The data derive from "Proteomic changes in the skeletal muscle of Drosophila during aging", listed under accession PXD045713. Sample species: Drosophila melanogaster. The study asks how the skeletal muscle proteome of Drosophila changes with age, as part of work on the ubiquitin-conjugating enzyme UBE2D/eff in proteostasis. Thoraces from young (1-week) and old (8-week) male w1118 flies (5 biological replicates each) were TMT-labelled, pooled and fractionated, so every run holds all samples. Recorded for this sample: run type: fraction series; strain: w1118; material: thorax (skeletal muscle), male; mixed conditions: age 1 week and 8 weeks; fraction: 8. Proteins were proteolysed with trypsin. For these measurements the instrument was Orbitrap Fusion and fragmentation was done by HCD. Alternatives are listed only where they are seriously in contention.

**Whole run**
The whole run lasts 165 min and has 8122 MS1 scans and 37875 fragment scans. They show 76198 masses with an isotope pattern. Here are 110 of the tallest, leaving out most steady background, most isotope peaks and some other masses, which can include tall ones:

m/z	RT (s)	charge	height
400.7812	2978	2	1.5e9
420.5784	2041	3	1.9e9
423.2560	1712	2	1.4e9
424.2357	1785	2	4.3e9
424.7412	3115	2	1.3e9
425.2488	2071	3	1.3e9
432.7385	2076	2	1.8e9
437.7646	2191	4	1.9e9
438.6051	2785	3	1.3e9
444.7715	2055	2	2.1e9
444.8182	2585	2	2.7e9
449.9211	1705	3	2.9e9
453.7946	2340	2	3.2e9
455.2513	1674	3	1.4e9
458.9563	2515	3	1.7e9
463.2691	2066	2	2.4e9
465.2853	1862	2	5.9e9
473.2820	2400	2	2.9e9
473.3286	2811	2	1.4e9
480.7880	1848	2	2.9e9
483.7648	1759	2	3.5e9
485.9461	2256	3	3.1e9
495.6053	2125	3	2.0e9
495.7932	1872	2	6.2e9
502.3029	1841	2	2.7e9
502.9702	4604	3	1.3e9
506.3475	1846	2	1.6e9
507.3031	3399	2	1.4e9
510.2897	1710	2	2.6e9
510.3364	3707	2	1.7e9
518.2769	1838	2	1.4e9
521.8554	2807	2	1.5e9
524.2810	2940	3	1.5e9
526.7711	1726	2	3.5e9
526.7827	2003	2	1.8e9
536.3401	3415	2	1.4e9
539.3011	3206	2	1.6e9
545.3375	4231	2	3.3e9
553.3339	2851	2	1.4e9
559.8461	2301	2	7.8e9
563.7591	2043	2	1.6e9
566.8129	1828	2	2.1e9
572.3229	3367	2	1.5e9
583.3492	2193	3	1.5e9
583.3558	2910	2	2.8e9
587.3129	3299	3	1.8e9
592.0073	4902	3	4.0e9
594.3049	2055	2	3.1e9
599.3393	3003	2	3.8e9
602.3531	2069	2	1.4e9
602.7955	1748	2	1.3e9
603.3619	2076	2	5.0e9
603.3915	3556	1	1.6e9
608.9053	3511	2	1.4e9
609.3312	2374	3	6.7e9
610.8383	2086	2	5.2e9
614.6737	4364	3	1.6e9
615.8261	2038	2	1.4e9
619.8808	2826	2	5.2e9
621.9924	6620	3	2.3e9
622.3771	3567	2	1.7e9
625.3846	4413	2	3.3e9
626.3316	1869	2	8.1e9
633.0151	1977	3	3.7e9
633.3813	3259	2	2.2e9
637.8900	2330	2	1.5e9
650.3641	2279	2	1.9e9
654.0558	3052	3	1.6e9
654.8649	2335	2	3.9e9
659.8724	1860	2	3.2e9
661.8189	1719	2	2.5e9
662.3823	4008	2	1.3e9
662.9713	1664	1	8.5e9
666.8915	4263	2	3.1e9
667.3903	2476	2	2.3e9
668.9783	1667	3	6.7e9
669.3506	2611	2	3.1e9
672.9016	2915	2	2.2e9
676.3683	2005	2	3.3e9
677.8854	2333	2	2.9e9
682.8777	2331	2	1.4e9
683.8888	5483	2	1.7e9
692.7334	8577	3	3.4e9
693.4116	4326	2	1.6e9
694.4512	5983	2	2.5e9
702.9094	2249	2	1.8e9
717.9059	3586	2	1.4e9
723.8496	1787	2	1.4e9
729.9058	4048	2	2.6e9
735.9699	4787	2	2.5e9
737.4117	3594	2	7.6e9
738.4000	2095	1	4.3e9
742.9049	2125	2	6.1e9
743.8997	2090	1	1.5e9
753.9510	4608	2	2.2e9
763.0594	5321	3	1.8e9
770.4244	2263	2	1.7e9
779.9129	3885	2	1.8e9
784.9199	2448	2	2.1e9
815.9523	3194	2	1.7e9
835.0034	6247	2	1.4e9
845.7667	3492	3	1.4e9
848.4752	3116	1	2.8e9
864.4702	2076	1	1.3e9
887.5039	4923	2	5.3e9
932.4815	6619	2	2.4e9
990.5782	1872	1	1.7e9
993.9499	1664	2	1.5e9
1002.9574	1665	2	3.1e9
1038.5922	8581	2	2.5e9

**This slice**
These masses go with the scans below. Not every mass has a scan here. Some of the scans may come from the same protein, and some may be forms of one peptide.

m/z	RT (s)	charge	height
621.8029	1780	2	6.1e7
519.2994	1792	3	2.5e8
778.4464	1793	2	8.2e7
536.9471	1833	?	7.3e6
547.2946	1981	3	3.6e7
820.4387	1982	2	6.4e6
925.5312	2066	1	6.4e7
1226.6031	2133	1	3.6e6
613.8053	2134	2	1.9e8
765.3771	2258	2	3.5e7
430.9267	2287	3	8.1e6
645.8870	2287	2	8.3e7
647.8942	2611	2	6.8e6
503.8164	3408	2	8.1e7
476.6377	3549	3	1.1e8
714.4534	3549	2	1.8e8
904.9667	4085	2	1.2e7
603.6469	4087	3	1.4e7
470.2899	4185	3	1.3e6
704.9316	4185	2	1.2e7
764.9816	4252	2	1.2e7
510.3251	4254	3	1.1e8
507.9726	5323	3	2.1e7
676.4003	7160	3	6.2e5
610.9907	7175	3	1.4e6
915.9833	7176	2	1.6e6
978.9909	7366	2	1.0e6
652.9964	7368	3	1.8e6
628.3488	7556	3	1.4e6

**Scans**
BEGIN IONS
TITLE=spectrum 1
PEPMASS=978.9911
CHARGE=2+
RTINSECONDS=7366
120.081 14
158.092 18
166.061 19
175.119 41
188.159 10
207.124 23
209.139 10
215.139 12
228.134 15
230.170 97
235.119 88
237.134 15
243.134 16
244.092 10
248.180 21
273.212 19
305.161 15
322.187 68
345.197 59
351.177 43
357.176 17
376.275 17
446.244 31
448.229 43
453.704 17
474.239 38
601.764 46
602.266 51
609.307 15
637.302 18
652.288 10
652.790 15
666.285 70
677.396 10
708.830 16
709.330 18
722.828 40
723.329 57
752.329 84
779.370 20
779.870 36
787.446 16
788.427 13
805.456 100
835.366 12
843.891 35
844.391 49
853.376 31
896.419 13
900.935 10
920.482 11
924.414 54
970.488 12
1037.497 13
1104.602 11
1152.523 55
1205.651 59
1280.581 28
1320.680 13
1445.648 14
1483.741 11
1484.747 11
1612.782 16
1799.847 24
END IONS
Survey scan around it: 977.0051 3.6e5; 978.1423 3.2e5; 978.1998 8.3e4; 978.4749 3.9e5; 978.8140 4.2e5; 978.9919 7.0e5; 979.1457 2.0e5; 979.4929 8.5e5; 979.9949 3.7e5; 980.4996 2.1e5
Peaks accounted for: 175.119 y1 +R | 322.187 y2 +F | 677.396 y5 +LLE | 805.456 y6 +Q | 920.482 y7 +D | 1104.602 y9 +AL | 1205.651 y10 +T | 1320.680 y11 +D | 1483.741 y12 +Y | 1612.782 y13 +E | 345.197 b1 +(+229.16)-D | 474.239 b2 +E | 637.302 b3 +Y | 752.329 b4 +D | 853.376 b5 +T | 924.414 b6 +A | 1037.497 b7 +L | 1152.523 b8 +D | 1280.581 b9 +Q | 158.092 y1-NH3 | 305.161 y2-NH3 | 787.446 y6-H2O | 788.427 y6-NH3 | 835.366 b5-H2O | 446.244 a2 | 609.307 a3 | 896.419 a6 | 215.139 internal LE-CO | 243.134 internal LE | 244.092 internal DQ | 357.176 internal LDQ | 120.081 Imm-F | 230.170 tag ion | 1484.747 y12 isotope
Putative IDs:
- (+229.16)-DEYDTALDQLLEFR (prob. 99%)
Protein: Protein misato (mst, O01939)

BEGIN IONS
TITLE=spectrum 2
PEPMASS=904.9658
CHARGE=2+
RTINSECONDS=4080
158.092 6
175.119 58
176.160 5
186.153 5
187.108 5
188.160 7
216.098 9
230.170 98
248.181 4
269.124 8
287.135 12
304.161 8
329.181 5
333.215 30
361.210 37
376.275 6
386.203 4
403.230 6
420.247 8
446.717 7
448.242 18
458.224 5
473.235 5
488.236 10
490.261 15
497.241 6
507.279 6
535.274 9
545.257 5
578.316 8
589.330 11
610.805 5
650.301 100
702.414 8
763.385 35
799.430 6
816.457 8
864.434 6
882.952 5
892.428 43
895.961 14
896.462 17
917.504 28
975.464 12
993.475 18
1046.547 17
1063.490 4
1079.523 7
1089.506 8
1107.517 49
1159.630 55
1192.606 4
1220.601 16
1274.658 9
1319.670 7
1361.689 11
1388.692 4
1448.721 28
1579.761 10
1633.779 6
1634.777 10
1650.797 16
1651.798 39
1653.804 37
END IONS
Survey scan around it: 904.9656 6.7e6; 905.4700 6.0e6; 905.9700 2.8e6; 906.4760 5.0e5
Peaks accounted for: 175.119 y1 +R | 304.161 y2 +E | 403.230 y3 +V | 490.261 y4 +S | 589.330 y5 +V | 702.414 y6 +I | 816.457 y7 +N | 917.504 y8 +T | 1046.547 y9 +E | 1159.630 y10 +I | 1274.658 y11 +D | 1361.689 y12 +S | 1448.721 y13 +S | 361.210 b1 +(+229.16)-M | 448.242 b2 +S | 535.274 b3 +S | 650.301 b4 +D | 763.385 b5 +I | 892.428 b6 +E | 993.475 b7 +T | 1107.517 b8 +N | 1220.601 b9 +I | 1319.670 b10 +V | 158.092 y1-NH3 | 287.135 y2-NH3 | 386.203 y3-NH3 | 473.235 y4-NH3 | 799.430 y7-NH3 | 975.464 b7-H2O | 1089.506 b8-H2O | 1388.692 b11-H2O | 333.215 a1 | 420.247 a2 | 507.279 a3 | 864.434 a6 | 1079.523 a8 | 1192.606 a9 | 895.961 parent-H2O++ | 187.108 internal VS | 216.098 internal TN | 329.181 internal TNI | 458.224 internal IETN | 230.170 tag ion | 896.462 parent-H2O++ isotope
Putative IDs:
- (+229.16)-MSSDIETNIVSVER (prob. 99%)
Protein: ABC-type glutathione-S-conjugate transporter (MRP, Q7KTC0)

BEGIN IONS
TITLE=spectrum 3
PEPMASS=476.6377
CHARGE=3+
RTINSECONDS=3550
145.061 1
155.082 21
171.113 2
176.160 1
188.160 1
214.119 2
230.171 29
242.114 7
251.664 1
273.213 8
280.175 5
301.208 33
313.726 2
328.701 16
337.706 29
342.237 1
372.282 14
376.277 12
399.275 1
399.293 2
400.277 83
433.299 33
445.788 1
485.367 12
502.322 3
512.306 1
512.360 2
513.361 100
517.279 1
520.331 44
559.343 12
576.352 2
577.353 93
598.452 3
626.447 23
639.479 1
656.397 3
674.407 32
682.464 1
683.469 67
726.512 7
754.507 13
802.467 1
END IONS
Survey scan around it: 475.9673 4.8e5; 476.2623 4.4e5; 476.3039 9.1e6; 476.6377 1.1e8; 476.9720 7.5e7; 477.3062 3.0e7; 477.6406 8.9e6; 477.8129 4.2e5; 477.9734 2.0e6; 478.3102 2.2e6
Peaks accounted for: 376.277 y1 +K(+229.16) | 433.299 y2 +G | 520.331 y3 +S | 577.353 y4 +G | 674.407 y5 +P | 337.706 y5++ | 802.467 y7 +GA | 301.208 b1 +(+229.16)-A | 400.277 b2 +V | 513.361 b3 +I | 626.447 b4 +I | 683.469 b5 +G | 754.507 b6 +A | 502.322 y3-H2O | 251.664 y3-H2O++ | 559.343 y4-H2O | 280.175 y4-H2O++ | 656.397 y5-H2O | 328.701 y5-H2O++ | 273.213 a1 | 372.282 a2 | 485.367 a3 | 598.452 a4 | 726.512 a6 | 145.061 internal GS | 155.082 internal PG | 171.113 internal IG | 242.114 internal PGS | 230.171 tag ion
Putative IDs:
- (+229.16)-AVIIGAPGSGK(+229.16) (prob. 99%)
Protein: GTP:AMP phosphotransferase, mitochondrial (Ak3, Q9VGU6)

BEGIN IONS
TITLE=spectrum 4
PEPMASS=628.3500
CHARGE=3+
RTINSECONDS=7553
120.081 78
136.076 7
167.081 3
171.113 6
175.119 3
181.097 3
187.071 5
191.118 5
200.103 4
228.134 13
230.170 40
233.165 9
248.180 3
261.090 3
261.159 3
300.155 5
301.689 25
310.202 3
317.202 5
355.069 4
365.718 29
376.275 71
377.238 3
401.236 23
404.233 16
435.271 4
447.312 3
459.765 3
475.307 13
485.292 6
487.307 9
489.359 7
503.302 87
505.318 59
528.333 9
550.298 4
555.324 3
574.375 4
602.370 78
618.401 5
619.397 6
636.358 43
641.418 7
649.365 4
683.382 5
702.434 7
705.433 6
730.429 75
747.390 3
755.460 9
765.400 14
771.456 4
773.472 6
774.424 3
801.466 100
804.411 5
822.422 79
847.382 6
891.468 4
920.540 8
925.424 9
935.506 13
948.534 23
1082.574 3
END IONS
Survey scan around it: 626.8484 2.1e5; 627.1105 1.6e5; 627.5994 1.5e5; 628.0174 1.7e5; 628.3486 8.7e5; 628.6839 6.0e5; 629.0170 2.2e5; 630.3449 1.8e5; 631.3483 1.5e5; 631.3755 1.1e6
Peaks accounted for: 376.275 y1 +K(+229.16) | 505.318 y2 +E | 636.358 y3 +M | 765.400 y4 +E | 822.422 y5 +G | 935.506 y6 +L | 1082.574 y7 +F | 317.202 b1 +(+229.16)-S | 404.233 b2 +S | 503.302 b3 +V | 602.370 b4 +V | 730.429 b5 +Q | 801.466 b6 +A | 948.534 b7 +F | 487.307 y2-H2O | 747.390 y4-H2O | 804.411 y5-H2O | 485.292 b3-H2O | 475.307 a3 | 574.375 a4 | 702.434 a5 | 773.472 a6 | 920.540 a7 | 171.113 internal LG | 187.071 internal GE | 200.103 internal QA | 228.134 internal VQ | 233.165 internal FL-CO | 261.090 internal EM | 261.159 internal FL | 300.155 internal LGE | 120.081 Imm-F | 230.170 tag ion
Putative IDs:
- (+229.16)-SSVVQAFLGEMEK(+229.16) (prob. 99%)
Protein: ABC-type glutathione-S-conjugate transporter (MRP, Q7KTC0)

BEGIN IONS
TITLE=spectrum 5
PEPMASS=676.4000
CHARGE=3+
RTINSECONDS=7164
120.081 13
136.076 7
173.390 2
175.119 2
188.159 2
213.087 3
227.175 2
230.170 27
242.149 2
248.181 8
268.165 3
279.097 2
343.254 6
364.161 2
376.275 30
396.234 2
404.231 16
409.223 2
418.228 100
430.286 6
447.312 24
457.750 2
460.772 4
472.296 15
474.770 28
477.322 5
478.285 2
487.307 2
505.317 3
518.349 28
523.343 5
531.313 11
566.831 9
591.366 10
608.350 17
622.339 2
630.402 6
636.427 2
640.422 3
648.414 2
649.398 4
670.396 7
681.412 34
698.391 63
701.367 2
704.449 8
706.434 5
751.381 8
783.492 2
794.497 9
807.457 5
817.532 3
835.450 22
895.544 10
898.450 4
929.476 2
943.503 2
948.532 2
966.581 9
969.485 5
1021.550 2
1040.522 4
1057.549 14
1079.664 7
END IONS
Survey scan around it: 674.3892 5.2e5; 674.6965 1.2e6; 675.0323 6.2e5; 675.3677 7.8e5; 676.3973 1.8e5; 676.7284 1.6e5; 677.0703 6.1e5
Peaks accounted for: 376.275 y1 +K(+229.16) | 447.312 y2 +A | 518.349 y3 +A | 681.412 y4 +Y | 794.497 y5 +L | 895.544 y6 +T | 966.581 y7 +A | 1079.664 y8 +L | 343.254 b1 +(+229.16)-L | 472.296 b2 +E | 698.391 b4 +PE | 835.450 b5 +H | 418.228 b5++ | 948.532 b6 +I | 474.770 b6++ | 531.313 b7++ +L | 566.831 b8++ +A | 430.286 y2-NH3 | 409.223 b5-H2O++ | 608.350 b9-H2O++ | 807.457 a5 | 670.396 parent-H2O+++ | 227.175 internal IL | 364.161 internal PEH | 136.076 Imm-Y | 230.170 tag ion
Putative IDs:
- (+229.16)-LEPEHILATLYAAK(+229.16) (prob. 99%)
Protein: Lute, isoform D (lute, A0A0B4KGU2)

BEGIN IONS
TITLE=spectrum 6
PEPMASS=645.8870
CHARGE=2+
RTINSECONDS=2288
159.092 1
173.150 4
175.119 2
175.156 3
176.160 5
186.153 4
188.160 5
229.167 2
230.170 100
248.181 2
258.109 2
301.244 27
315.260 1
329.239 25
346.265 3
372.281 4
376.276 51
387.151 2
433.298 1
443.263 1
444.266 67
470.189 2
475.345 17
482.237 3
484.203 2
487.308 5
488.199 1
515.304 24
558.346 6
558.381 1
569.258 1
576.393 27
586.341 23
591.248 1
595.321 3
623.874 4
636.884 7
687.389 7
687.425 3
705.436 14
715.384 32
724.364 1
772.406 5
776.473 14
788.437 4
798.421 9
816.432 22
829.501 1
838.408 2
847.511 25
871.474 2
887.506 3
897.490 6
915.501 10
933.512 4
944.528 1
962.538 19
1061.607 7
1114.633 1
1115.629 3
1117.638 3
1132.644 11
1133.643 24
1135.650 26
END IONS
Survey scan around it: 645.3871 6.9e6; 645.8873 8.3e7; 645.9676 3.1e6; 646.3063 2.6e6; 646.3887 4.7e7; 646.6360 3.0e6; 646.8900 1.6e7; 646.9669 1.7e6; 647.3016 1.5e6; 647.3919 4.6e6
Peaks accounted for: 376.276 y1 +K(+229.16) | 475.345 y2 +V | 576.393 y3 +T | 705.436 y4 +E | 776.473 y5 +A | 847.511 y6 +A | 962.538 y7 +D | 329.239 b1 +(+229.16)-V | 444.266 b2 +D | 515.304 b3 +A | 586.341 b4 +A | 715.384 b5 +E | 816.432 b6 +T | 915.501 b7 +V | 558.381 y3-H2O | 687.425 y4-H2O | 829.501 y6-H2O | 944.528 y7-H2O | 798.421 b6-H2O | 897.490 b7-H2O | 301.244 a1 | 487.308 a3 | 558.346 a4 | 687.389 a5 | 788.437 a6 | 887.506 a7 | 636.884 parent-H2O++ | 258.109 internal DAA | 387.151 internal DAAE | 230.170 tag ion
Putative IDs:
- (+229.16)-VDAAETVK(+229.16) (prob. 99%)
Protein: cAMP-dependent protein kinase catalytic subunit 1 (Pka-C1, P12370)

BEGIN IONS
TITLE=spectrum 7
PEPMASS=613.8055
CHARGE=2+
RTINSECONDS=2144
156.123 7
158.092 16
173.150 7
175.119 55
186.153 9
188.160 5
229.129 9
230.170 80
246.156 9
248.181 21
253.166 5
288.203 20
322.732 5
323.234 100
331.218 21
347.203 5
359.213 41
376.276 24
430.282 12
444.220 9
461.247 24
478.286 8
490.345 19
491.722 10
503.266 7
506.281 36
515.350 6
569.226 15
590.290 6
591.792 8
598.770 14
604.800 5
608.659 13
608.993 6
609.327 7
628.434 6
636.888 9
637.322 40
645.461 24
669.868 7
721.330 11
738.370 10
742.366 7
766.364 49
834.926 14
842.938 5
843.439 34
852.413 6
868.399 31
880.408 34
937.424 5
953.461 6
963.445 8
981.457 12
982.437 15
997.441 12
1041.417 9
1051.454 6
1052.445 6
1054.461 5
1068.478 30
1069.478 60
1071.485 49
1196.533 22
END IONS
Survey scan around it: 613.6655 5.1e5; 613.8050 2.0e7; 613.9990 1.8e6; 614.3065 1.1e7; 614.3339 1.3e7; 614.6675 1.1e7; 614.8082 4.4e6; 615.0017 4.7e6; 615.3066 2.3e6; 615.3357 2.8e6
Peaks accounted for: 175.119 y1 +R | 246.156 y2 +A | 347.203 y3 +T | 461.247 y4 +N | 590.290 y5 +E | 721.330 y6 +M | 868.399 y7 +F | 359.213 b1 +(+229.16)-E | 506.281 b2 +F | 637.322 b3 +M | 766.364 b4 +E | 880.408 b5 +N | 981.457 b6 +T | 158.092 y1-NH3 | 229.129 y2-NH3 | 444.220 y4-NH3 | 963.445 b6-H2O | 331.218 a1 | 478.286 a2 | 609.327 a3 | 738.370 a4 | 852.413 a5 | 953.461 a6 | 604.800 parent-H2O++ | 230.170 tag ion
Putative IDs:
- (+229.16)-EFMENTAR (prob. 99%)
Protein: Short stop, isoform H (shot, A1Z9J3)

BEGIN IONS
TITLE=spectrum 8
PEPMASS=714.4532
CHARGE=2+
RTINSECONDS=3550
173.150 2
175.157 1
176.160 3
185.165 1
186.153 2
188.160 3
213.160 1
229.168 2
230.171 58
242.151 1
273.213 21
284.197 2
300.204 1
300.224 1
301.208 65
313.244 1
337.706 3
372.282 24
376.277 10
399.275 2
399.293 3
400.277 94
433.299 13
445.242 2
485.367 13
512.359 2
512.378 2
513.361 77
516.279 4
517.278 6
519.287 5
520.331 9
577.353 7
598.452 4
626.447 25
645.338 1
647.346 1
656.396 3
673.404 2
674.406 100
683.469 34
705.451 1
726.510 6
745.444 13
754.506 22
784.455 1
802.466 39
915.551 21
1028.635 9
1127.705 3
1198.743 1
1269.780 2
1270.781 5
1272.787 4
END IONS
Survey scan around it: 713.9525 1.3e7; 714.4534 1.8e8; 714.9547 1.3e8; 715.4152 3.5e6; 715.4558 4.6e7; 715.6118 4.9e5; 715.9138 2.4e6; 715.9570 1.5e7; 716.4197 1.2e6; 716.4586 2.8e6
The same neutral mass as scan 3, at another charge and at about the same time. The peaks in common include that scan's b6, y1, y2, y3, y4, y5, y5++ and y7.
Peaks accounted for: 376.277 y1 +K(+229.16) | 433.299 y2 +G | 520.331 y3 +S | 577.353 y4 +G | 674.406 y5 +P | 337.706 y5++ | 745.444 y6 +A | 802.466 y7 +G | 915.551 y8 +I | 1028.635 y9 +I | 1127.705 y10 +V | 301.208 b1 +(+229.16)-A | 400.277 b2 +V | 513.361 b3 +I | 626.447 b4 +I | 683.469 b5 +G | 754.506 b6 +A | 656.396 y5-H2O | 784.455 y7-H2O | 273.213 a1 | 372.282 a2 | 485.367 a3 | 598.452 a4 | 726.510 a6 | 705.451 parent-H2O++ | 185.165 internal VI-CO | 213.160 internal VI | 242.151 internal IGA | 284.197 internal IIG | 230.171 tag ion
Putative IDs:
- (+229.16)-AVIIGAPGSGK(+229.16) (prob. 99%)
Protein: GTP:AMP phosphotransferase, mitochondrial (Ak3, Q9VGU6)

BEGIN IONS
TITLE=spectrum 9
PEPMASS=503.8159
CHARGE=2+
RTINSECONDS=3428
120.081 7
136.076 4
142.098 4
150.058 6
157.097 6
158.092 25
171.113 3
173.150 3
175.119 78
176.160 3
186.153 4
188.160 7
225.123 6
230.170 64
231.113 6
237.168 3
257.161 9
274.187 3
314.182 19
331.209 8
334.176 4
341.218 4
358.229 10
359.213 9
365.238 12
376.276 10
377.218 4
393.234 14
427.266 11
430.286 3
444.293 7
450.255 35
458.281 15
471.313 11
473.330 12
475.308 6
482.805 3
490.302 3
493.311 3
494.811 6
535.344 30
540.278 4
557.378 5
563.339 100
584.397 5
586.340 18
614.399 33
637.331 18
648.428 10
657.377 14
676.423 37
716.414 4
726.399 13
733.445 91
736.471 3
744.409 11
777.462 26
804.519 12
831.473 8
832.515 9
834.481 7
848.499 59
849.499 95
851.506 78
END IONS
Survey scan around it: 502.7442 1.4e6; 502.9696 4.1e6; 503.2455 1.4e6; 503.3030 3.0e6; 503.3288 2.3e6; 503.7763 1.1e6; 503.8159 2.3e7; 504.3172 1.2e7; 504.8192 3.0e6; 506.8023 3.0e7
Peaks accounted for: 175.119 y1 +R | 274.187 y2 +V | 331.209 y3 +G | 444.293 y4 +I | 557.378 y5 +L | 614.399 y6 +G | 393.234 b1 +(+229.16)-Y | 450.255 b2 +G | 563.339 b3 +L | 676.423 b4 +I | 733.445 b5 +G | 832.515 b6 +V | 158.092 y1-NH3 | 257.161 y2-NH3 | 314.182 y3-NH3 | 427.266 y4-NH3 | 365.238 a1 | 535.344 a3 | 648.428 a4 | 804.519 a6 | 494.811 parent-H2O++ | 157.097 internal GV | 171.113 internal GL | 341.218 internal GLIG | 136.076 Imm-Y | 230.170 tag ion
Putative IDs:
- (+229.16)-YGLIGVR (prob. 99%)
Protein: Short stop, isoform H (shot, A1Z9J3)

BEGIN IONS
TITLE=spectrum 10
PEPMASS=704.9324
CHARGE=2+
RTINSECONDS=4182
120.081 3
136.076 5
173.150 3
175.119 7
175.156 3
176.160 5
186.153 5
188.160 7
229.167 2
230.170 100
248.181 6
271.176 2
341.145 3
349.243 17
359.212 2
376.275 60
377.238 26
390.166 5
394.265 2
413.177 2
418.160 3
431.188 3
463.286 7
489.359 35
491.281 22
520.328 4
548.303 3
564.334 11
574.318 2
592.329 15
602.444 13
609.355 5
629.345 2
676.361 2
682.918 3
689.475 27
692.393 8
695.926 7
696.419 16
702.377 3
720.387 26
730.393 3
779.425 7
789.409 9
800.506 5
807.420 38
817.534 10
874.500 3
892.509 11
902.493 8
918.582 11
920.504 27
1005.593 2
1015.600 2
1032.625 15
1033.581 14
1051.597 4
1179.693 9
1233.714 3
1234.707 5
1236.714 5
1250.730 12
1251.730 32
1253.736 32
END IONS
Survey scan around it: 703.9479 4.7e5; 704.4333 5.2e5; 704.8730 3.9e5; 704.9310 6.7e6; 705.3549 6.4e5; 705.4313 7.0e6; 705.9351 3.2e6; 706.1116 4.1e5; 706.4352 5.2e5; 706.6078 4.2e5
Peaks accounted for: 376.275 y1 +K(+229.16) | 489.359 y2 +I | 602.444 y3 +I | 689.475 y4 +S | 817.534 y5 +Q | 918.582 y6 +T | 1032.625 y7 +N | 377.238 b1 +(+229.16)-F | 491.281 b2 +N | 592.329 b3 +T | 720.387 b4 +Q | 807.420 b5 +S | 920.504 b6 +I | 1033.581 b7 +I | 800.506 y5-NH3 | 1015.600 y7-NH3 | 574.318 b3-H2O | 702.377 b4-H2O | 789.409 b5-H2O | 902.493 b6-H2O | 349.243 a1 | 463.286 a2 | 564.334 a3 | 692.393 a4 | 779.425 a5 | 892.509 a6 | 1005.593 a7 | 695.926 parent-H2O++ | 696.419 parent-NH3++ | 431.188 internal NTQS | 120.081 Imm-F | 230.170 tag ion
Putative IDs:
- (+229.16)-FNTQSIIK(+229.16) (prob. 99%)
Protein: 116 kDa U5 small nuclear ribonucleoprotein component (Dmel\CG4849, Q9VAX8)

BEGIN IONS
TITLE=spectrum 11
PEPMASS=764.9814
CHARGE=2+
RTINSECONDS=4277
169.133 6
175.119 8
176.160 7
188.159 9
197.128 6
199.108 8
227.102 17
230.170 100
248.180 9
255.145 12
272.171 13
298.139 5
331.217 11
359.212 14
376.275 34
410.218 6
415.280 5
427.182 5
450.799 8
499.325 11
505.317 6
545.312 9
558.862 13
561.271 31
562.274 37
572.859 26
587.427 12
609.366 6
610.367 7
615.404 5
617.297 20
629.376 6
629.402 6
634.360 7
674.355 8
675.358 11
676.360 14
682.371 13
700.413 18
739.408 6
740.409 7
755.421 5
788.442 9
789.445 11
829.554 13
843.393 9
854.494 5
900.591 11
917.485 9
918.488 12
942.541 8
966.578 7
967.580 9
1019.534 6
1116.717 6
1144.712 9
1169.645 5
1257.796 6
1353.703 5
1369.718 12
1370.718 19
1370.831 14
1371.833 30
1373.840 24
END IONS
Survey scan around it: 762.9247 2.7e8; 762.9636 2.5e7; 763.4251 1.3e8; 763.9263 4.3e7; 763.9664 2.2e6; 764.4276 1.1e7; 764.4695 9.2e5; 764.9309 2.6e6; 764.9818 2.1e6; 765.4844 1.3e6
Peaks accounted for: 175.119 y1 +R | 272.171 y2 +P | 629.376 y5 +PFI | 700.413 y6 +A | 942.541 y8 +IE | 587.427 b1 +(+229.16)-K(+229.16) | 829.554 b3 +IE | 900.591 b4 +A | 450.799 b4++ | 499.325 b5++ +P | 1144.712 b6 +F | 572.859 b6++ | 1257.796 b7 +I | 629.402 b7++ | 255.145 y2-NH3 | 1116.717 a6 | 298.139 internal EAP | 230.170 tag ion
Putative IDs:
- (+229.16)-K(+229.16)IEAPFIPR (prob. 99%)
Protein: cAMP-dependent protein kinase catalytic subunit 1 (Pka-C1, P12370)

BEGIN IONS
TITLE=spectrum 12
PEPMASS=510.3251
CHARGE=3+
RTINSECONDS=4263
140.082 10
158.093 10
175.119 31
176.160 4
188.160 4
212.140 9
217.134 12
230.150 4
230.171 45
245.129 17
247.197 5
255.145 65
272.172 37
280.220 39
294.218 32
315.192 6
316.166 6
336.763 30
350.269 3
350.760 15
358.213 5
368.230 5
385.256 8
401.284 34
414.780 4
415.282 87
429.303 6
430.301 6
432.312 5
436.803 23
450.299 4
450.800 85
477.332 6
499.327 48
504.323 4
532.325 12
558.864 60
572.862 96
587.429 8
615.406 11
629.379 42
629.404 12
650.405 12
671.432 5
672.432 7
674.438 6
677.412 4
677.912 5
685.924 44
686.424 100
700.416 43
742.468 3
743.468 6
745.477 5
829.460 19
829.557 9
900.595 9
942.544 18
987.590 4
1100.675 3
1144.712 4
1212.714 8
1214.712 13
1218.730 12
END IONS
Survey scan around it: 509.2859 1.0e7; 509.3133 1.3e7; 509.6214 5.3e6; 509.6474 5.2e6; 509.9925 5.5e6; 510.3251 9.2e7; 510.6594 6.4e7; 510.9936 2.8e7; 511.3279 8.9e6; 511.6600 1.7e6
Same neutral mass as scan 11, at another charge and at about the same time. The peaks in common include that scan's b6, b6++, b7++, y1, y2, y5, y6 and y8.
Peaks accounted for: 175.119 y1 +R | 272.172 y2 +P | 385.256 y3 +I | 532.325 y4 +F | 629.379 y5 +P | 315.192 y5++ | 700.416 y6 +A | 829.460 y7 +E | 942.544 y8 +I | 587.429 b1 +(+229.16)-K(+229.16) | 294.218 b1++ | 350.760 b2++ +I | 829.557 b3 +E | 415.282 b3++ | 900.595 b4 +A | 450.800 b4++ | 499.327 b5++ +P | 1144.712 b6 +F | 572.862 b6++ | 629.404 b7++ +I | 158.093 y1-NH3 | 255.145 y2-NH3 | 368.230 y3-NH3 | 504.323 parent-H2O+++ | 217.134 internal PF-CO | 245.129 internal PF | 316.166 internal APF | 358.213 internal PFI | 230.171 tag ion
Putative IDs:
- (+229.16)-K(+229.16)IEAPFIPR (prob. 99%)
Protein: cAMP-dependent protein kinase catalytic subunit 1 (Pka-C1, P12370)

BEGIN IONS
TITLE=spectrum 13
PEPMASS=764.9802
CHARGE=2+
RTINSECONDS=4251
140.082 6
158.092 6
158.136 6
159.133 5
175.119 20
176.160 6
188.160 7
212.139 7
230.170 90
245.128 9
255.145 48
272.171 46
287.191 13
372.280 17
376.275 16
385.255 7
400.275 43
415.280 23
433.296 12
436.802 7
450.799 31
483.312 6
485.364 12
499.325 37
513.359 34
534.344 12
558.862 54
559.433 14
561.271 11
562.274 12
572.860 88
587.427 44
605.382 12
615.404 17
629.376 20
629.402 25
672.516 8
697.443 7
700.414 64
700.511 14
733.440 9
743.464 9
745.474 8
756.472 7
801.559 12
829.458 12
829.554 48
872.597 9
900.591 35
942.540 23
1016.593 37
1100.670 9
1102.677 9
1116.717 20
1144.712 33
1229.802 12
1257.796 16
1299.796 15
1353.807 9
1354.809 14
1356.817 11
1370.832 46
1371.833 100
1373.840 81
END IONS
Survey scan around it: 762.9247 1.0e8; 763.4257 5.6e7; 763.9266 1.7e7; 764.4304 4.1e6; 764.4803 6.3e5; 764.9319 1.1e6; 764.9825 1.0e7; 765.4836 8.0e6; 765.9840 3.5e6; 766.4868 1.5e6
Same precursor as scan 11 and at about the same time. Recurring here: scan 11's b6++, b7, b7++, y1, y2, y5, y6 and y8.
Peaks accounted for: 175.119 y1 +R | 272.171 y2 +P | 385.255 y3 +I | 629.376 y5 +PF | 700.414 y6 +A | 829.458 y7 +E | 942.540 y8 +I | 587.427 b1 +(+229.16)-K(+229.16) | 700.511 b2 +I | 829.554 b3 +E | 900.591 b4 +A | 450.799 b4++ | 499.325 b5++ +P | 1144.712 b6 +F | 572.860 b6++ | 1257.796 b7 +I | 629.402 b7++ | 158.092 y1-NH3 | 255.145 y2-NH3 | 559.433 a1 | 672.516 a2 | 801.559 a3 | 872.597 a4 | 1116.717 a6 | 1229.802 a7 | 756.472 parent-NH3++ | 245.128 internal PF | 230.170 tag ion
Putative IDs:
- (+229.16)-K(+229.16)IEAPFIPR (prob. 90%)
Protein: cAMP-dependent protein kinase catalytic subunit 1 (Pka-C1, P12370)

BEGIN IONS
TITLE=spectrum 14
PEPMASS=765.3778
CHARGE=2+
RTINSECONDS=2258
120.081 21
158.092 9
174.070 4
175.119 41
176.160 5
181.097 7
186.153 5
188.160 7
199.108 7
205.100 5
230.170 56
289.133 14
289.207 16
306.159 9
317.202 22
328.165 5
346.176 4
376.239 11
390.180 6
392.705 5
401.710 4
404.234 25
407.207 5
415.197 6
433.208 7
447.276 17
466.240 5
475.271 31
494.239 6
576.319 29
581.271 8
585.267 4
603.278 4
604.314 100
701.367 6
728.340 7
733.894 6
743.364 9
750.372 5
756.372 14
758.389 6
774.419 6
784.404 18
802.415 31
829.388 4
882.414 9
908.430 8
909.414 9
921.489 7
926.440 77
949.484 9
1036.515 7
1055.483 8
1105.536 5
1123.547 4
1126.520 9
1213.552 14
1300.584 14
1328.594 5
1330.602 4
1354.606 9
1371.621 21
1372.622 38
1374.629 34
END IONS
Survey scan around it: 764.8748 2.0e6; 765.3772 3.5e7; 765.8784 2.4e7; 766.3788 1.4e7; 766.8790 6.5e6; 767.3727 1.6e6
Peaks accounted for: 175.119 y1 +R | 306.159 y2 +M | 407.207 y3 +T | 494.239 y4 +S | 581.271 y5 +S | 728.340 y6 +F | 829.388 y7 +T | 415.197 y7++ | 926.440 y8 +P | 1055.483 y9 +E | 1126.520 y10 +A | 1213.552 y11 +S | 317.202 b1 +(+229.16)-S | 404.234 b2 +S | 475.271 b3 +A | 604.314 b4 +E | 701.367 b5 +P | 802.415 b6 +T | 949.484 b7 +F | 1036.515 b8 +S | 1123.547 b9 +S | 158.092 y1-NH3 | 289.133 y2-NH3 | 390.180 y3-NH3 | 908.430 y8-H2O | 909.414 y8-NH3 | 784.404 b6-H2O | 1105.536 b9-H2O | 289.207 a1 | 376.239 a2 | 447.276 a3 | 576.319 a4 | 774.419 a6 | 921.489 a7 | 756.372 parent-H2O++ | 181.097 internal PT-H2O | 199.108 internal PT | 328.165 internal PTF-H2O | 346.176 internal PTF | 433.208 internal PTFS | 120.081 Imm-F | 230.170 tag ion
Putative IDs:
- (+229.16)-SSAEPTFSSTMR (prob. 99%)
Protein: Short stop, isoform H (shot, A1Z9J3)

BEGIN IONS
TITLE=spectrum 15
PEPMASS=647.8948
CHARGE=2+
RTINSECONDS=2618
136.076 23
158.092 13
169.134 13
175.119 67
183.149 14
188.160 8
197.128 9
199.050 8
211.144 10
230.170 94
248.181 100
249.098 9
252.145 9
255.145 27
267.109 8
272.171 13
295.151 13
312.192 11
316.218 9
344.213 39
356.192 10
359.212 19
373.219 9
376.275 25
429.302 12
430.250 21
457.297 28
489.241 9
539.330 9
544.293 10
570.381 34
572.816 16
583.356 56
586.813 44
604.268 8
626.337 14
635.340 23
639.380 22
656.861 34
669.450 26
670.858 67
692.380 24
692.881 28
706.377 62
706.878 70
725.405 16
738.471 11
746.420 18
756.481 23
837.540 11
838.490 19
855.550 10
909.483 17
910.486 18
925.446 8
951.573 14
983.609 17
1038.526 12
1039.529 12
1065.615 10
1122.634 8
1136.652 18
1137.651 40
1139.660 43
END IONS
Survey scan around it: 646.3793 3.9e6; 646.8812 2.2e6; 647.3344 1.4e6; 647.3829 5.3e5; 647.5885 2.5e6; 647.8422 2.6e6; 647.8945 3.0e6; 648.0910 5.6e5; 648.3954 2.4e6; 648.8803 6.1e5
Peaks accounted for: 175.119 y1 +R | 626.337 y5 | 725.405 y6 +V | 838.490 y7 +L | 951.573 y8 +L | 344.213 b1 +(+229.16)-N | 457.297 b2 +L | 570.381 b3 +L | 669.450 b4 +V | 756.481 b5 +S | 855.550 b6 +V | 983.609 b7 +Q | 158.092 y1-NH3 | 295.151 y2-NH3 | 738.471 b5-H2O | 837.540 b6-H2O | 316.218 a1 | 429.302 a2 | 639.380 parent-NH3++ | 230.170 tag ion
Putative IDs:
- (+229.16)-NLLVSVQHR (prob. 99%)
Protein: Short stop, isoform H (shot, A1Z9J3)

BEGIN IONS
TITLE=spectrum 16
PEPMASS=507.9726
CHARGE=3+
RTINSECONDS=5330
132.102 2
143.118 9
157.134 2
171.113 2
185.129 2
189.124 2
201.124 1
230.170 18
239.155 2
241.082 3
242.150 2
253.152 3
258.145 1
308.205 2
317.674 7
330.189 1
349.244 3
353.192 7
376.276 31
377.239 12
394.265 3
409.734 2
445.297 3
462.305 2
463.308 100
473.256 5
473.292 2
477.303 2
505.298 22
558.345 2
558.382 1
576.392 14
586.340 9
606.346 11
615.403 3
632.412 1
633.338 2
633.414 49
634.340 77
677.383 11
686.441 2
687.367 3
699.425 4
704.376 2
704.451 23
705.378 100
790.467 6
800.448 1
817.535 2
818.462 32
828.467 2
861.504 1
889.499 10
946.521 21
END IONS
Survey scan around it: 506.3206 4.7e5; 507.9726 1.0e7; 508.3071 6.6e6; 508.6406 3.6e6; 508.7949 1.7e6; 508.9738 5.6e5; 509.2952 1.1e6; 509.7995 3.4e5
Peaks accounted for: 376.276 y1 +K(+229.16) | 463.308 y2 +S | 576.392 y3 +L | 633.414 y4 +G | 704.451 y5 +A | 817.535 y6 +L | 377.239 b1 +(+229.16)-F | 505.298 b2 +Q | 634.340 b3 +E | 705.378 b4 +A | 818.462 b5 +L | 889.499 b6 +A | 946.521 b7 +G | 445.297 y2-H2O | 558.382 y3-H2O | 615.403 y4-H2O | 308.205 y4-H2O++ | 686.441 y5-H2O | 687.367 b4-H2O | 800.448 b5-H2O | 349.244 a1 | 477.303 a2 | 606.346 a3 | 677.383 a4 | 790.467 a5 | 861.504 a6 | 143.118 internal GL-CO | 157.134 internal AL-CO | 171.113 internal GL | 185.129 internal AL | 201.124 internal LS | 242.150 internal LAG | 258.145 internal GLS | 230.170 tag ion
Putative IDs:
- (+229.16)-FQEALAGLSK(+229.16) (prob. 99%)
Protein: Short stop, isoform H (shot, A1Z9J3)

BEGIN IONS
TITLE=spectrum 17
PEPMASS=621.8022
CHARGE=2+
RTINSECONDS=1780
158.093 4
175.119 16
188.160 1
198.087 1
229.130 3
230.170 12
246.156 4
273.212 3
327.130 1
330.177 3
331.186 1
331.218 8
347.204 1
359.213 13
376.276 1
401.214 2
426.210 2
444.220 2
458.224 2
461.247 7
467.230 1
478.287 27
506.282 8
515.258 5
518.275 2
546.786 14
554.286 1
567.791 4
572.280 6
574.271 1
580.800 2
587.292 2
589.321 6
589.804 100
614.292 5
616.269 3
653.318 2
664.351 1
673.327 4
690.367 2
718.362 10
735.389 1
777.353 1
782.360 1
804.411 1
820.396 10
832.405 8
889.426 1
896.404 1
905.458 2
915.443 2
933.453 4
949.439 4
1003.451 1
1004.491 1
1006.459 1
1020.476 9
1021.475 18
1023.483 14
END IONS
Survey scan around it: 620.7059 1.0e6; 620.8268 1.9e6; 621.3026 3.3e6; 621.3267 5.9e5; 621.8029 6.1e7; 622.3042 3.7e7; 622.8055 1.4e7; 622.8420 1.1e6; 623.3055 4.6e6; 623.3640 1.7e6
Against scan 7, the neutral mass is about 15.99 Da heavier. Recurring here: scan 7's b1, b2, y1, y2, y3 and y4. Shifted by that mass: that scan's b3 to 653.318, b4 to 782.360, b5 to 896.404.
Peaks accounted for: 175.119 y1 +R | 246.156 y2 +A | 347.204 y3 +T | 461.247 y4 +N | 359.213 b1 +(+229.16)-E | 506.282 b2 +F | 653.318 b3 +M(+15.99) | 782.360 b4 +E | 896.404 b5 +N | 158.093 y1-NH3 | 229.130 y2-NH3 | 330.177 y3-NH3 | 444.220 y4-NH3 | 572.280 y5-H2O | 673.327 y6-CH4SO | 820.396 y7-CH4SO | 589.321 b3-CH4SO | 718.362 b4-CH4SO | 832.405 b5-CH4SO | 933.453 b6-CH4SO | 1004.491 b7-CH4SO | 331.218 a1 | 478.287 a2 | 589.804 parent-CH4SO++ | 230.170 tag ion
Putative IDs:
- (+229.16)-EFM(+15.99)ENTAR (prob. 99%)
Protein: Short stop, isoform H (shot, A1Z9J3)

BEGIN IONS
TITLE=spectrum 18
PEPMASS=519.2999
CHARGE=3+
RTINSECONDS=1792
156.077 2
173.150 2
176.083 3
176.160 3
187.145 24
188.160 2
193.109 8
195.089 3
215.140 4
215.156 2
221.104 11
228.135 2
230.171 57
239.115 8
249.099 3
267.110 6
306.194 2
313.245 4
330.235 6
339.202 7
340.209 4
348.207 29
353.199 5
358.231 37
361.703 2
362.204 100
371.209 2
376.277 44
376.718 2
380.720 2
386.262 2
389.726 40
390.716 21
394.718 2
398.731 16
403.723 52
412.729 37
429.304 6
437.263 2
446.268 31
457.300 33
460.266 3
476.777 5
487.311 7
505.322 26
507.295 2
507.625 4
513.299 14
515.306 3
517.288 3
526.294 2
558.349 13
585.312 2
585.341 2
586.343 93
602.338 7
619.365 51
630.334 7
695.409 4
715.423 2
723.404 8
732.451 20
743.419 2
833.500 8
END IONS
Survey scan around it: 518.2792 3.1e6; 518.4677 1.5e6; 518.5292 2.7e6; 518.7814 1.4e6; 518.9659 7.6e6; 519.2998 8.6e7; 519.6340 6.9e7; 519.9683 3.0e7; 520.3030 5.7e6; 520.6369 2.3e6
Peaks accounted for: 376.277 y1 +K(+229.16) | 505.322 y2 +E | 619.365 y3 +N | 732.451 y4 +L | 833.500 y5 +T | 358.231 b1 +(+229.16)-Q | 457.300 b2 +V | 586.343 b3 +E | 723.404 b4 +H | 362.204 b4++ | 412.729 b5++ +T | 526.294 b7++ +LN | 487.311 y2-H2O | 602.338 y3-NH3 | 715.423 y4-NH3 | 476.777 y6-H2O++ | 353.199 b4-H2O++ | 403.723 b5-H2O++ | 460.266 b6-H2O++ | 517.288 b7-H2O++ | 330.235 a1 | 429.304 a2 | 558.349 a3 | 695.409 a4 | 513.299 parent-H2O+++ | 187.145 internal TL-CO | 215.140 internal TL | 221.104 internal HT-H2O | 228.135 internal LN | 239.115 internal HT | 249.099 internal EH-H2O | 267.110 internal EH | 230.171 tag ion
Putative IDs:
- (+229.16)-QVEHTLNEK(+229.16) (prob. 99%)
Protein: cAMP-dependent protein kinase catalytic subunit 1 (Pka-C1, P12370)

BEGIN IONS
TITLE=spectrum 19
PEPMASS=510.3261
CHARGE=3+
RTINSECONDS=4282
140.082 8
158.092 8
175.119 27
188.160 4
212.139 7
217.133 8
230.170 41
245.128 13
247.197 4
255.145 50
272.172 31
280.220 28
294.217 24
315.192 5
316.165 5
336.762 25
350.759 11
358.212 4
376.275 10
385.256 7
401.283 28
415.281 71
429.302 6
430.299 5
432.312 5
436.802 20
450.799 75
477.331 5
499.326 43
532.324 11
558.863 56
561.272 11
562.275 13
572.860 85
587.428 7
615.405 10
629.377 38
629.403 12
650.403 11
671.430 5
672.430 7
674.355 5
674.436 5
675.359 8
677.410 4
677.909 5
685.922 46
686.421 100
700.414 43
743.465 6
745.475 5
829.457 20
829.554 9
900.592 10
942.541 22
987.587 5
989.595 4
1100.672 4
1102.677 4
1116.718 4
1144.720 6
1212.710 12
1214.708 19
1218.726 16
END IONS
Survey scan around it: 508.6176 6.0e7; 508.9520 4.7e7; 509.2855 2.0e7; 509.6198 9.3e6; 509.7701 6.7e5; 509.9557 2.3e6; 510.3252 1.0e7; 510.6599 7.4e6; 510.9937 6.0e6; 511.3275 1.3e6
Same precursor as scan 12 and at about the same time. Recurring here: scan 12's y2, y3, y4, y5, y5++, y6, y7 and y8.
Peaks accounted for: 175.119 y1 +R | 272.172 y2 +P | 385.256 y3 +I | 532.324 y4 +F | 629.377 y5 +P | 315.192 y5++ | 700.414 y6 +A | 829.457 y7 +E | 942.541 y8 +I | 587.428 b1 +(+229.16)-K(+229.16) | 294.217 b1++ | 350.759 b2++ +I | 829.554 b3 +E | 415.281 b3++ | 900.592 b4 +A | 450.799 b4++ | 499.326 b5++ +P | 1144.720 b6 +F | 572.860 b6++ | 629.403 b7++ +I | 158.092 y1-NH3 | 255.145 y2-NH3 | 1116.718 a6 | 217.133 internal PF-CO | 245.128 internal PF | 316.165 internal APF | 358.212 internal PFI | 230.170 tag ion
Putative IDs:
- (+229.16)-K(+229.16)IEAPFIPR (prob. 99%)
Protein: cAMP-dependent protein kinase catalytic subunit 1 (Pka-C1, P12370)

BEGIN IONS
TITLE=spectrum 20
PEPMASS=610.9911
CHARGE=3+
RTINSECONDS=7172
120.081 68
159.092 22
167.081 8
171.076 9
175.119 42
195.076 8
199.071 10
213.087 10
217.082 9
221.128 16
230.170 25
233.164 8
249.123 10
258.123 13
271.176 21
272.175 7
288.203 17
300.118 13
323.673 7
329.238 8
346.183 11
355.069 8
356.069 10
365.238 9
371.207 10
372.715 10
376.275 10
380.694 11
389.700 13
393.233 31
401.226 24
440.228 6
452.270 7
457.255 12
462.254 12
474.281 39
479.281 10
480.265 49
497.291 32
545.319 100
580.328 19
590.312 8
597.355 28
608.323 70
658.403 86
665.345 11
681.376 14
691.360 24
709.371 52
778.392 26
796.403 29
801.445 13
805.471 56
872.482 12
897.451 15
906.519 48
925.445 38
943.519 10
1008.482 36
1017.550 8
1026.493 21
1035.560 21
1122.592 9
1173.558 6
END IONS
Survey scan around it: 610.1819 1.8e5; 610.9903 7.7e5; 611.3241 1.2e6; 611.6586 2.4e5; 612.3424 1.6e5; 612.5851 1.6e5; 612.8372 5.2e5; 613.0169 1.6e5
Peaks accounted for: 175.119 y1 +R | 288.203 y2 +L | 474.281 y3 +W | 545.319 y4 +A | 658.403 y5 +L | 805.471 y6 +F | 906.519 y7 +T | 1035.560 y8 +E | 1122.592 y9 +S | 393.233 b1 +(+229.16)-Y | 480.265 b2 +S | 608.323 b3 +Q | 709.371 b4 +T | 796.403 b5 +S | 925.445 b6 +E | 1026.493 b7 +T | 1173.558 b8 +F | 271.176 y2-NH3 | 457.255 y3-NH3 | 1017.550 y8-H2O | 462.254 b2-H2O | 590.312 b3-H2O | 691.360 b4-H2O | 778.392 b5-H2O | 1008.482 b7-H2O | 365.238 a1 | 452.270 a2 | 580.328 a3 | 681.376 a4 | 897.451 a6 | 199.071 internal SE-H2O | 217.082 internal SE | 221.128 internal TF-CO | 249.123 internal TF | 258.123 internal AW | 371.207 internal LAW | 120.081 Imm-F | 159.092 Imm-W | 230.170 tag ion
Putative IDs:
- (+229.16)-YSQTSETFLAWLR (prob. 99%)
Protein: Short stop, isoform H (shot, A1Z9J3)

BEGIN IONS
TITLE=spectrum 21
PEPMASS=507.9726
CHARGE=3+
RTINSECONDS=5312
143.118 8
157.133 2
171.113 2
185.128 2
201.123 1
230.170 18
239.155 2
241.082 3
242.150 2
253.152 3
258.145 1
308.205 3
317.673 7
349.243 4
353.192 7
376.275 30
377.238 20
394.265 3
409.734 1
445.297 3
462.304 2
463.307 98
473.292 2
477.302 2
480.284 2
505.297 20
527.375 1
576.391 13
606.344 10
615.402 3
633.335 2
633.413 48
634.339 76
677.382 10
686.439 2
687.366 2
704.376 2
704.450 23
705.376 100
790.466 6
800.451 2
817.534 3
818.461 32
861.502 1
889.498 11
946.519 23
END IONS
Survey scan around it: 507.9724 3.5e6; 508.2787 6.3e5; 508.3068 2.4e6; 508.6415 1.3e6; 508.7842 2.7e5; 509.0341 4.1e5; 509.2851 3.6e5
Same precursor as scan 16 and at about the same time. The peaks in common include scan 16's b6, b7, y1, y2, y3, y4, y5 and y6.
Peaks accounted for: 376.275 y1 +K(+229.16) | 463.307 y2 +S | 576.391 y3 +L | 633.413 y4 +G | 704.450 y5 +A | 817.534 y6 +L | 377.238 b1 +(+229.16)-F | 505.297 b2 +Q | 634.339 b3 +E | 705.376 b4 +A | 818.461 b5 +L | 889.498 b6 +A | 946.519 b7 +G | 445.297 y2-H2O | 615.402 y4-H2O | 308.205 y4-H2O++ | 686.439 y5-H2O | 687.366 b4-H2O | 800.451 b5-H2O | 349.243 a1 | 477.302 a2 | 606.344 a3 | 677.382 a4 | 790.466 a5 | 861.502 a6 | 143.118 internal GL-CO | 157.133 internal AL-CO | 171.113 internal GL | 185.128 internal AL | 201.123 internal LS | 242.150 internal LAG | 258.145 internal GLS | 230.170 tag ion
Putative IDs:
- (+229.16)-FQEALAGLSK(+229.16) (prob. 99%)
Protein: Short stop, isoform H (shot, A1Z9J3)

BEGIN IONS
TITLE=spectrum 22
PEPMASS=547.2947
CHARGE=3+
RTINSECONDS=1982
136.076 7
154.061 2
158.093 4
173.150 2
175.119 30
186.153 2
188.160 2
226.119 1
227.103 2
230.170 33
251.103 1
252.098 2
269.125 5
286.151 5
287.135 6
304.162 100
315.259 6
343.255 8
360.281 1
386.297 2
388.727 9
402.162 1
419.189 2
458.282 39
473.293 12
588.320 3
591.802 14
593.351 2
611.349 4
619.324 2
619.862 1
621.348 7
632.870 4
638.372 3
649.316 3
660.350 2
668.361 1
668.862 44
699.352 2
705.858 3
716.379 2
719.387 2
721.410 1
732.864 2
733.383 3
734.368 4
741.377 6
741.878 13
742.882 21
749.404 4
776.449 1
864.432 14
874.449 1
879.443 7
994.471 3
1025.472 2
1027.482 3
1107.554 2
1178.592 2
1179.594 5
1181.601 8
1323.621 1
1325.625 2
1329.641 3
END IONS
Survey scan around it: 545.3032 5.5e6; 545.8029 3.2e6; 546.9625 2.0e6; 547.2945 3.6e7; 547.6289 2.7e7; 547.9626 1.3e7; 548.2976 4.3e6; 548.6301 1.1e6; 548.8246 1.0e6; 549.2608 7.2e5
Peaks accounted for: 175.119 y1 +R | 304.162 y2 +E | 419.189 y3 +D | 776.449 y4 +K(+229.16) | 388.727 y4++ | 591.802 y7++ +YQD | 649.316 y8++ +D | 343.255 b1 +(+229.16)-L | 458.282 b2 +D | 621.348 b3 +Y | 749.404 b4 +Q | 864.432 b5 +D | 611.349 b6++ +K(+229.16) | 668.862 b7++ +D | 733.383 b8++ +E | 158.093 y1-NH3 | 286.151 y2-H2O | 287.135 y2-NH3 | 402.162 y3-NH3 | 874.449 y5-NH3 | 660.350 b7-NH3++ | 315.259 a1 | 593.351 a3 | 721.410 a4 | 473.293 internal DK(+229.16) | 588.320 internal DK(+229.16)D | 716.379 internal QDK(+229.16)D | 136.076 Imm-Y | 230.170 tag ion
Putative IDs:
- (+229.16)-LDYQDK(+229.16)DER (prob. 99%)
Protein: Alpha-mannosidase (LManII, Q9VKV1)

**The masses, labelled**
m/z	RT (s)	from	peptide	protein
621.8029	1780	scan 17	(+229.16)-EFM(+15.99)ENTAR	shot
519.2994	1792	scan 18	(+229.16)-QVEHTLNEK(+229.16)	Pka-C1
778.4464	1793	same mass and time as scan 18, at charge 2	(+229.16)-QVEHTLNEK(+229.16)	Pka-C1
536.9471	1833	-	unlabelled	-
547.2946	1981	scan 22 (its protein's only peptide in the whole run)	(+229.16)-LDYQDK(+229.16)DER	LManII (rests on one peptide)
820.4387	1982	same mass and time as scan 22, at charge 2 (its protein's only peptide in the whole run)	(+229.16)-LDYQDK(+229.16)DER	LManII (rests on one peptide)
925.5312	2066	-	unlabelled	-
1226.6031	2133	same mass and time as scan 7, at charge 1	(+229.16)-EFMENTAR	shot
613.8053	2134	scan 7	(+229.16)-EFMENTAR	shot
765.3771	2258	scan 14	(+229.16)-SSAEPTFSSTMR	shot
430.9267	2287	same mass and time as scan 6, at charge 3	(+229.16)-VDAAETVK(+229.16)	Pka-C1
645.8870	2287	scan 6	(+229.16)-VDAAETVK(+229.16)	Pka-C1
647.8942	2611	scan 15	(+229.16)-NLLVSVQHR	shot
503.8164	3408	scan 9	(+229.16)-YGLIGVR	shot
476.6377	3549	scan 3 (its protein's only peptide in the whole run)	(+229.16)-AVIIGAPGSGK(+229.16)	Ak3 (rests on one peptide)
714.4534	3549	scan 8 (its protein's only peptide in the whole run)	(+229.16)-AVIIGAPGSGK(+229.16)	Ak3 (rests on one peptide)
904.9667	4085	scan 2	(+229.16)-MSSDIETNIVSVER	MRP
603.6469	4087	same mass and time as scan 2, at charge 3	(+229.16)-MSSDIETNIVSVER	MRP
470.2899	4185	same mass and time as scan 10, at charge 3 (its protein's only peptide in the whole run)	(+229.16)-FNTQSIIK(+229.16)	116 kDa U5 small nuclear ribonucleoprotein component (Q9VAX8) (rests on one peptide)
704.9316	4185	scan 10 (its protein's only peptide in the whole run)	(+229.16)-FNTQSIIK(+229.16)	116 kDa U5 small nuclear ribonucleoprotein component (Q9VAX8) (rests on one peptide)
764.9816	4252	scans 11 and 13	(+229.16)-K(+229.16)IEAPFIPR	Pka-C1
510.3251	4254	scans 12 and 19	(+229.16)-K(+229.16)IEAPFIPR	Pka-C1
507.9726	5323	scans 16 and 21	(+229.16)-FQEALAGLSK(+229.16)	shot
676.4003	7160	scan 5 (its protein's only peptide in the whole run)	(+229.16)-LEPEHILATLYAAK(+229.16)	lute (rests on one peptide)
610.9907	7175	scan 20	(+229.16)-YSQTSETFLAWLR	shot
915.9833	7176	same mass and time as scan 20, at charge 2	(+229.16)-YSQTSETFLAWLR	shot
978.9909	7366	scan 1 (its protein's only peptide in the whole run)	(+229.16)-DEYDTALDQLLEFR	mst (rests on one peptide)
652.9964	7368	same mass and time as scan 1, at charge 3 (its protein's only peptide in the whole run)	(+229.16)-DEYDTALDQLLEFR	mst (rests on one peptide)
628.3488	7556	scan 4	(+229.16)-SSVVQAFLGEMEK(+229.16)	MRP

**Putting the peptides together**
- Scans 2 and 4: 2 peptides of ABC-type glutathione-S-conjugate transporter (MRP, Q7KTC0). These scans cover residues 688-700 and 1266-1279 of its 1549 residues.
- Scans 6, 11, 12, 13, 18 and 19: 3 peptides of cAMP-dependent protein kinase catalytic subunit 1 (Pka-C1, P12370). These scans cover residues 12-19, 87-95 and 312-320 of its 353 residues.
- Scans 7, 9, 14, 15, 16, 17, 20 and 21: 6 peptides of Short stop, isoform H (shot, A1Z9J3). These scans cover residues 5669-5675, 6119-6131, 6557-6566, 7829-7837, 8231-8238 and 8777-8788 of its 8805 residues.